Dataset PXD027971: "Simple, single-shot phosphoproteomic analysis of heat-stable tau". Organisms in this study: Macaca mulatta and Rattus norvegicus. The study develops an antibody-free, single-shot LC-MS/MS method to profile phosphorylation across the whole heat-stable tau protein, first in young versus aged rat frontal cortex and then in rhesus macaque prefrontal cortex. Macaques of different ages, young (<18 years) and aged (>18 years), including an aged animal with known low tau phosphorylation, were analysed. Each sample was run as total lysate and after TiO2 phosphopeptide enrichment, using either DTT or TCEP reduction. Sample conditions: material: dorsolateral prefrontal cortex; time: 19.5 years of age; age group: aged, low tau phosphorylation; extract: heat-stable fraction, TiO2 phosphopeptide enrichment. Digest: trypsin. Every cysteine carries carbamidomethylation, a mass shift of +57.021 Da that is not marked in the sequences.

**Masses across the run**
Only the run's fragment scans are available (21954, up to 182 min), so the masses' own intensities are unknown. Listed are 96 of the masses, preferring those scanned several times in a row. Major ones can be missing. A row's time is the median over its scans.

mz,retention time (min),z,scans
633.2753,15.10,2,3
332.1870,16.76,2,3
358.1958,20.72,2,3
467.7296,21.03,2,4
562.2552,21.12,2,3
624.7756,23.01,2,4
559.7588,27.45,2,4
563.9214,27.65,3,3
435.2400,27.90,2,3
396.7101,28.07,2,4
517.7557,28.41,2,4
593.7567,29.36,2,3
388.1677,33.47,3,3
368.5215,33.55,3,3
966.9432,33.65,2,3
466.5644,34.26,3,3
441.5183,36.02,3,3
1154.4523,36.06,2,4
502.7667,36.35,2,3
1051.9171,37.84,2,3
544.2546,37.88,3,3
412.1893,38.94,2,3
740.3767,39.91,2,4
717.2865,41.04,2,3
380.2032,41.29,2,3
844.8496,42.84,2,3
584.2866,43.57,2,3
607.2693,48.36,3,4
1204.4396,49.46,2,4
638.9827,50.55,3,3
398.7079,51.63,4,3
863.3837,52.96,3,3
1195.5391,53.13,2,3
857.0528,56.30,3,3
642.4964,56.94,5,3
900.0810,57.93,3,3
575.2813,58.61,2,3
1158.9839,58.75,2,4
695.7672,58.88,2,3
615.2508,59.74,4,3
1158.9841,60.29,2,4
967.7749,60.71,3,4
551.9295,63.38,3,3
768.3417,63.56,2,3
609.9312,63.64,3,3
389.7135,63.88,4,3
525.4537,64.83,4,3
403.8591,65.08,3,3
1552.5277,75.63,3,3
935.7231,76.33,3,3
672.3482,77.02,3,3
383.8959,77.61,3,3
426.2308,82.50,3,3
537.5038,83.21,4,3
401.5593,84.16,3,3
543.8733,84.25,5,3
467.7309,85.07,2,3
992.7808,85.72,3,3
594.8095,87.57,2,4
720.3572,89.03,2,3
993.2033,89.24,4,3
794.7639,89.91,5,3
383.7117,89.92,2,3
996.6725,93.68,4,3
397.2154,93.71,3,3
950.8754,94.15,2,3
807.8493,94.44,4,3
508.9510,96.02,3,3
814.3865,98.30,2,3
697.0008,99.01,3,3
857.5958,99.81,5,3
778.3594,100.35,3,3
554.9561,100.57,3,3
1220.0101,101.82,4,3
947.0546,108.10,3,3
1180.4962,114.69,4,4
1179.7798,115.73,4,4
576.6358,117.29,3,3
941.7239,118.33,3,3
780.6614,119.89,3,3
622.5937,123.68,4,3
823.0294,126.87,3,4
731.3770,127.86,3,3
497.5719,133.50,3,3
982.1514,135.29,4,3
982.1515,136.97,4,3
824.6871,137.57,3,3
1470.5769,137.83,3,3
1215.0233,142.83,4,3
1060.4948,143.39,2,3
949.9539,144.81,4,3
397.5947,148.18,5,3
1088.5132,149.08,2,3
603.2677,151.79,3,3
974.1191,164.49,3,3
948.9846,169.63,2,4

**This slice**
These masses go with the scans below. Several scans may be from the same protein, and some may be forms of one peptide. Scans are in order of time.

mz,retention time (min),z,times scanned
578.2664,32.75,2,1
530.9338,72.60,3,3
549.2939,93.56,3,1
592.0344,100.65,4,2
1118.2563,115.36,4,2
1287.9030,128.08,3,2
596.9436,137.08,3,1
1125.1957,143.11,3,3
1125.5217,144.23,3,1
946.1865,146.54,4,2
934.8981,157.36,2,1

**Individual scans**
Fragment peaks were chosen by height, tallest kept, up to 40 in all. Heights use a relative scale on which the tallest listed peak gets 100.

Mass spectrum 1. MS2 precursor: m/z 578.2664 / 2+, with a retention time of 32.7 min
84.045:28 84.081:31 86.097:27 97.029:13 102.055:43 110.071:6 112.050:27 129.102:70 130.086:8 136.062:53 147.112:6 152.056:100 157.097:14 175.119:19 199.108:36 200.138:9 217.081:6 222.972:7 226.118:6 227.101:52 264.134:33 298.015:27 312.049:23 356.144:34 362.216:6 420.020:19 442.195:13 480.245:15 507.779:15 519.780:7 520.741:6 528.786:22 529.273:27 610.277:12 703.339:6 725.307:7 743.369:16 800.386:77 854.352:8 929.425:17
Assignments: y1 +R at 175.119, y4 +PQE at 529.273, y6 +SS at 703.339, y7 +P at 800.386, y8 +E at 929.425, b2 +PE at 227.101, b3 +E at 356.144, y9-H2O++ at 520.741, a2 at 199.108, int(SPQE) at 442.195, imm(E-H2O) at 84.045, imm(E) at 102.055
Candidate sequences: {"PEEPSSPQER": "99%"}

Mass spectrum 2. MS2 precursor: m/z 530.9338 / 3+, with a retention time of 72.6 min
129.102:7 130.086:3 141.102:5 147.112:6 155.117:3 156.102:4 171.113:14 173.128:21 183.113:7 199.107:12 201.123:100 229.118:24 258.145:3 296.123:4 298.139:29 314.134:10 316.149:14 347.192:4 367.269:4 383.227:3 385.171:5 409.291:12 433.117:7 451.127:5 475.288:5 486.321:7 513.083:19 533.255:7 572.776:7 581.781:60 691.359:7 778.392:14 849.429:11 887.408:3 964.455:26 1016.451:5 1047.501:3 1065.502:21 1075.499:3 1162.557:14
Assignments: y1 +K at 147.112, y3 +AE at 347.192, y4 +K at 475.288, y6 +SE at 691.359, y7 +S at 778.392, y8 +A at 849.429, y9 +D at 964.455, y10 +T at 1065.502, y10++ at 533.255, y11 +P at 1162.557, y11++ at 581.781, b2 +DL at 229.118, b3 +S at 316.149, y1-H2O at 129.102, y1-NH3 at 130.086, y2-H2O at 258.145, y10-H2O at 1047.501, y11-H2O++ at 572.776, b3-H2O at 298.139, a2 at 201.123, int(PT-CO) at 171.113, int(PT) at 199.107, int(PTD-H2O) at 296.123, int(PTD) at 314.134, int(PTDA) at 385.171
Candidate sequences: {"DLSIPTDASSEKAEK": "99%"}

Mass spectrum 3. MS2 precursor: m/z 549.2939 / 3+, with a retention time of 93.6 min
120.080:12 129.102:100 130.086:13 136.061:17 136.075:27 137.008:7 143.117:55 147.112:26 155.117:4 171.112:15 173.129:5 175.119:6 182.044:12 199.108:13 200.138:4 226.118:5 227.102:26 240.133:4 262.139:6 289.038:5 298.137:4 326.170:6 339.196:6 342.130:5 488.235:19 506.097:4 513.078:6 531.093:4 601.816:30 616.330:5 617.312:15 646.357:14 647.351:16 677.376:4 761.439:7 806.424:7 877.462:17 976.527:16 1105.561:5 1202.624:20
Assignments: y1 +K at 147.112, y6 at 677.376, y6++ at 339.196, y7 +E at 806.424, y8 +A at 877.462, y9 +V at 976.527, y10 +E at 1105.561, y11 +P at 1202.624, y11++ at 601.816, b2 +GL at 171.112, y1-H2O at 129.102, y1-NH3 at 130.086, b3-H2O at 240.133, a2 at 143.117, int(VPE) at 326.170
Candidate sequences: {"GLSSVPEVAEVESSKK": "99%"}

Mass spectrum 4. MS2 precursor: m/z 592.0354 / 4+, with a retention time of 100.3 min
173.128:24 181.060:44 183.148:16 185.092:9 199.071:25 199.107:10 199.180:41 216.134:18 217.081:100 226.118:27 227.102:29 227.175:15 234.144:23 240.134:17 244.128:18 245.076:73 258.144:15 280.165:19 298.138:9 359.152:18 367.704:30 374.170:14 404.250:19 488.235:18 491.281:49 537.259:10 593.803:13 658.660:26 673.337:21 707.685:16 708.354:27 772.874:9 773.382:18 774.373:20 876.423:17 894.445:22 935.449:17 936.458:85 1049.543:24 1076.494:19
Assignments: y2 +SK at 234.144, y4 +GL at 404.250, y5 +S at 491.281, y7++ +DK at 367.704, y9 +SD at 936.458, y10 +I at 1049.543, y11++ +H at 593.803, y14++ +ASA at 708.354, y15++ +E at 772.874, y17++ +DK at 894.445, y19+++ +SV at 658.660, y20+++ +F at 707.685, b2 +DE at 245.076, y2-H2O at 216.134, y18-NH3++ at 935.449, a2 at 217.081, int(KE-H2O) at 240.134, int(DK) at 244.128, int(KE) at 258.144, int(DDK) at 359.152
Candidate sequences: {"DEFSVDKEASAHISDDKSGLSK": "99%"}

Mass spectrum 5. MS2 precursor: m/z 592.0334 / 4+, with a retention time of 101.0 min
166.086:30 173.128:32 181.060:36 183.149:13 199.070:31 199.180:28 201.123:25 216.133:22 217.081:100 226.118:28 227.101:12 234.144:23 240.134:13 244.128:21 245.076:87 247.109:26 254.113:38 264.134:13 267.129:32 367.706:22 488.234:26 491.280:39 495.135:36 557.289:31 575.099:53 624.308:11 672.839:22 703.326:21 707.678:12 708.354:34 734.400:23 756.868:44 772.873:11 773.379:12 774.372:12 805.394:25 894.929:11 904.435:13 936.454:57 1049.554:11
The same precursor as scan 4. Recurring here: scan 4's y2, y5, y7++, y9, y10, y14++, y15++ and y20+++.
Assignments: y2 +SK at 234.144, y5 +SGL at 491.280, y7 +DK at 734.400, y7++ at 367.706, y9 +SD at 936.454, y10 +I at 1049.554, y13++ +SAH at 672.839, y14++ +A at 708.354, y15++ +E at 772.873, y20+++ at 707.678, b2 +DE at 245.076, y2-H2O at 216.133, a2 at 217.081, int(IS-CO) at 173.128, int(IS) at 201.123, int(DK) at 244.128, y15++ isotope at 773.379
Candidate sequences: {"DEFSVDKEASAHISDDKSGLSK": "90%"}

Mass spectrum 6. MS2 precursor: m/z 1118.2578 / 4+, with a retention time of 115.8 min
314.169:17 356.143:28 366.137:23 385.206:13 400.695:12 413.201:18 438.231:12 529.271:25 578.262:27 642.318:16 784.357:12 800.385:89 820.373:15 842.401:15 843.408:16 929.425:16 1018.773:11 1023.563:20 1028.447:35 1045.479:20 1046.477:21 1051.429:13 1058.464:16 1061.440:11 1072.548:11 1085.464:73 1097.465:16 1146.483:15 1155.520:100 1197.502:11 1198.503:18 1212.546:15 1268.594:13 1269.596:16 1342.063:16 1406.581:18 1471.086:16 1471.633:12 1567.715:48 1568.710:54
Assignments: y4 at 529.271, y7 +PSS at 800.385, y7++ at 400.695, y8 +E at 929.425, y9 +E at 1058.464, y10 +P at 1155.520, y10++ at 578.262, y11 +L at 1268.594, y14 +PSD at 1567.715, y14++ at 784.357, y23++ at 1269.596, b7 at 820.373, b9 +PQ at 1045.479, b12 +PS(+79.97)P at 1406.581, b9-NH3 at 1028.447, int(PEE) at 356.143, int(PSDL) at 413.201, b9 isotope at 1046.477, y14 isotope at 1568.710
Candidate sequences: {"EFQTGKEPQPS(+79.97)PPAQETGYSTLAQSYPSDLPEEPSSPQER": "40%", "EFQTGKEPQPSPPAQETGYS(+79.97)TLAQSYPSDLPEEPSSPQER": "10%", "EFQTGKEPQPSPPAQETGYSTLAQSY(+79.97)PSDLPEEPSSPQER": "10%", "EFQTGKEPQPSPPAQETGY(+79.97)STLAQSYPSDLPEEPSSPQER": "10%"}

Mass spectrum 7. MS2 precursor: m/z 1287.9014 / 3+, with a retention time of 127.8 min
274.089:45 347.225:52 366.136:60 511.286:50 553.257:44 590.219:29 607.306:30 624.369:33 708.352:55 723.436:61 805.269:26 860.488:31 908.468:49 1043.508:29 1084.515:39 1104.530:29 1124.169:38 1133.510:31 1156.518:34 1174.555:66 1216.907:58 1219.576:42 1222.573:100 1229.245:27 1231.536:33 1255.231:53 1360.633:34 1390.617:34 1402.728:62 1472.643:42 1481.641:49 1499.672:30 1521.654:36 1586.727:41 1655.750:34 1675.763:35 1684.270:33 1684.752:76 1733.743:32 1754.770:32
Assignments: y3 +SLK at 347.225, y5 +ME at 607.306, y6 +T at 708.352, y8 +SL at 908.468, y10 +HE at 1174.555, y12 +GE at 1360.633, b5 at 511.286, b6 +L at 624.369, b7 +V at 723.436, b8 +H at 860.488, b13 at 1402.728, b19++ at 1084.515, y29-H3PO4++ at 1684.752, precursor-H3PO4+++ at 1255.231
Candidate sequences: {"VAKPDLVHQEAVDKEESYES(+79.97)S(+79.97)GEHESLTMESLK": "40%", "VAKPDLVHQEAVDKEES(+79.97)YESS(+79.97)GEHESLTMESLK": "15%", "VAKPDLVHQEAVDKEES(+79.97)YES(+79.97)SGEHESLTMESLK": "10%", "VAKPDLVHQEAVDKEESY(+79.97)ESS(+79.97)GEHESLTMESLK": "5%"}

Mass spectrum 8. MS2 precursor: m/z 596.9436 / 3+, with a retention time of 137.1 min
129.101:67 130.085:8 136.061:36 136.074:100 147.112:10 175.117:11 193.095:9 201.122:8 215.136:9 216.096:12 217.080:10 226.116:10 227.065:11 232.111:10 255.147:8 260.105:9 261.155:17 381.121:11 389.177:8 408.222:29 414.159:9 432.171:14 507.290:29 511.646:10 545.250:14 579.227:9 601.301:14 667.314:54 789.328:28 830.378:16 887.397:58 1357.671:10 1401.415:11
Assignments: y1 +K at 147.112, y2 +N at 261.155, y3 +F at 408.222, y4 +V at 507.290, y5 +C at 667.314, y6 +Y at 830.378, y7 +G at 887.397, b2 +TD at 217.080, b4 +SQ at 432.171, b5 +L at 545.250, b7 +ED at 789.328, y1-H2O at 129.101, y1-NH3 at 130.085, b4-H2O at 414.159, int(SQ) at 216.096, int(CV-CO) at 232.111, int(CV) at 260.105, int(GYC) at 381.121, imm(Y) at 136.074
Candidate sequences: {"TDSQLEDLGYCVFNK": "99%"}

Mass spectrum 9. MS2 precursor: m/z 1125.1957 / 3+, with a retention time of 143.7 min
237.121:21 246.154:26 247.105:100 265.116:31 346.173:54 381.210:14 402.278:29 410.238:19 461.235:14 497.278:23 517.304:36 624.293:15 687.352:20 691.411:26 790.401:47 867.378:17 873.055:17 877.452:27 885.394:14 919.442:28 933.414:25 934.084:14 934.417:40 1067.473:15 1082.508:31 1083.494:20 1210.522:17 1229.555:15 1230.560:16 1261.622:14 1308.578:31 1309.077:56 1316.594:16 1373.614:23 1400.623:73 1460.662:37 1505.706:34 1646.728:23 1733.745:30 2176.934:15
Assignments: y3 +KVR at 402.278, y4 +D at 517.304, y7 +GTD at 790.401, y8 +E at 919.442, y9 +Y at 1082.508, y10 +F at 1229.555, y11 +S at 1316.594, y12 +G at 1373.614, y13 +S at 1460.662, y15 +GE at 1646.728, y16 +S at 1733.745, y16++ at 867.378, y20 at 2176.934, y22++ +QD at 1210.522, y24++ +PV at 1308.578, y26++ +PS at 1400.623, y28++ +PL at 1505.706, b2 +YT at 265.116, b4 +VP at 461.235, b2-H2O at 247.105, b3-H2O at 346.173, a2 at 237.121, int(PSPV) at 381.210, int(PSPVQD) at 624.293, y10 isotope at 1230.560, y24++ isotope at 1309.077
Candidate sequences: {"YTVPLPSPVQDSENLSGESGSFYEGTDDKVR": "99%"}

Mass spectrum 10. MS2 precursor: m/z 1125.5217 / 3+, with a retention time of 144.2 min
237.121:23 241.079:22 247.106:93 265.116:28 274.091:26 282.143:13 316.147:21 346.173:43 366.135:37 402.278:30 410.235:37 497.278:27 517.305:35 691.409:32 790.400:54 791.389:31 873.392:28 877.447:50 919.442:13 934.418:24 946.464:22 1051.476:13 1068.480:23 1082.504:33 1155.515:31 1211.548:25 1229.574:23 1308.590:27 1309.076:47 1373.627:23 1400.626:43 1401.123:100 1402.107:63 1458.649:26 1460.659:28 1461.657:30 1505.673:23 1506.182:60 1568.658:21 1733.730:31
Relative to scan 9, the neutral mass is about 0.98 Da heavier. The peaks in common include scan 9's y4, y7, y8, y9, y10, y12, y13 and y16. Moved by the same mass, divided by the ion's charge: scan 9's y24++ to 1309.076, y26++ to 1401.123, y28++ to 1506.182.
Assignments: y3 +KVR at 402.278, y4 +D at 517.305, y7 +GTD at 790.400, y8 +E at 919.442, y9 +Y at 1082.504, y10 +F at 1229.574, y12 +GS at 1373.627, y13 +S at 1460.659, y16 +SGE at 1733.730, y24++ at 1309.076, y26++ +PS at 1401.123, y28++ +PL at 1506.182, b2 +YT at 265.116, y10-H2O at 1211.548, b2-H2O at 247.106, b3-H2O at 346.173, a2 at 237.121, int(PSP) at 282.143, int(N(+0.98)LS) at 316.147, y13 isotope at 1461.657
Candidate sequences: {"YTVPLPSPVQDSEN(+0.98)LSGESGSFYEGTDDKVR": "55%", "YTVPLPSPVQ(+0.98)DSENLSGESGSFYEGTDDKVR": "25%"}

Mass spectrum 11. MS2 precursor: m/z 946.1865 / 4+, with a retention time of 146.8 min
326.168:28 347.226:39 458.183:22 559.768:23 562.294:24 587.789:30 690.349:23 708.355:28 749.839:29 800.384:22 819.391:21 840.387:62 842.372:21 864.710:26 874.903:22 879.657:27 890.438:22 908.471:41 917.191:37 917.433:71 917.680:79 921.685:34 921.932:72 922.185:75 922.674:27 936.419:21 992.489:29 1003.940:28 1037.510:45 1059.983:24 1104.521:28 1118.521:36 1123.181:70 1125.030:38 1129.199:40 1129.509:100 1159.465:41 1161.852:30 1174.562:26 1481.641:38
Assignments: y3 +SLK at 347.226, y6 +TME at 708.355, y8 +SL at 908.471, y9 +E at 1037.510, y10 +H at 1174.562, y10++ at 587.789, b18++ at 1059.983, y6-H2O at 690.349, precursor-H3PO4++++ at 921.685, int(PDL) at 326.168, int(PDLVH) at 562.294, precursor-H3PO4++++ isotope at 921.932, precursor-H3PO4++++ 2nd isotope at 922.185
Candidate sequences: {"VAKPDLVHQEAVDKEESY(+79.97)ESSGEHESLTMESLK": "70%", "VAKPDLVHQEAVDKEES(+79.97)YESSGEHESLTMESLK": "10%"}

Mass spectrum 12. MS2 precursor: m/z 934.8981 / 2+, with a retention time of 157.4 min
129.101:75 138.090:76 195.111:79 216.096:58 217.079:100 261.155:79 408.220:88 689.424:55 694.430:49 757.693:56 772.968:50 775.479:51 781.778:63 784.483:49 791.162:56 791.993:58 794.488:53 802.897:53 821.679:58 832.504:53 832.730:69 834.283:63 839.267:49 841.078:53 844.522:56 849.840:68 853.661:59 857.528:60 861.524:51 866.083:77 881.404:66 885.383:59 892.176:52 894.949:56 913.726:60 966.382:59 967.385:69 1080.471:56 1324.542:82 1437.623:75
Compared with scan 8, this peptide measures about 79.97 Da heavier. Shared peaks include that scan's b2, y2 and y3. Moved by the same mass: that scan's y7 to 967.385.
Assignments: y2 +NK at 261.155, y3 +F at 408.220, y7 at 967.385, y8 +L at 1080.471, y10 +ED at 1324.542, y11 +L at 1437.623, b2 +TD at 217.079, b8-NH3 at 885.383
Candidate sequences: {"TDSQLEDLGY(+79.97)CVFNK": "90%"}

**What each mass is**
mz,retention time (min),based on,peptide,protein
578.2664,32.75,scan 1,PEEPSSPQER,Microtubule-associated protein (G7N8T0)
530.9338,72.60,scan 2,DLSIPTDASSEKAEK,Microtubule-associated protein (G7N8T0)
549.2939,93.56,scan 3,GLSSVPEVAEVESSKK,Microtubule-associated protein (G7N8T0)
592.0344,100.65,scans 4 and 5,DEFSVDKEASAHISDDKSGLSK,Microtubule-associated protein (G7N8T0)
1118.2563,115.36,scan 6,EFQTGKEPQPS(+79.97)PPAQETGYSTLAQSYPSDLPEEPSSPQER (only a guess),"Microtubule-associated protein (G7N8T0), if the peptide is right"
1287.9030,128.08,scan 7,VAKPDLVHQEAVDKEESYES(+79.97)S(+79.97)GEHESLTMESLK (only a guess),"Microtubule-associated protein (G7N8T0), if the peptide is right"
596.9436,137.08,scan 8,TDSQLEDLGYCVFNK,Microtubule-associated protein (G7N8T0)
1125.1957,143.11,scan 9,YTVPLPSPVQDSENLSGESGSFYEGTDDKVR,Microtubule-associated protein (G7N8T0)
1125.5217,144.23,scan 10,YTVPLPSPVQDSEN(+0.98)LSGESGSFYEGTDDKVR (uncertain),"Microtubule-associated protein (G7N8T0), if the peptide is right"
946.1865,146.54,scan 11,VAKPDLVHQEAVDKEESY(+79.97)ESSGEHESLTMESLK (uncertain),"Microtubule-associated protein (G7N8T0), if the peptide is right"
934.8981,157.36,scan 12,TDSQLEDLGY(+79.97)CVFNK,Microtubule-associated protein (G7N8T0)

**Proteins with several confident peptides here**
- Scans 1, 2, 3, 4, 5, 8, 9 and 12: 6 peptides of Microtubule-associated protein (EGK_04746, G7N8T0). These scans cover residues 649-658, 860-905, 927-948 and 1003-1033 of its 1827 residues. Scans 6, 7, 10 and 11 may belong here too.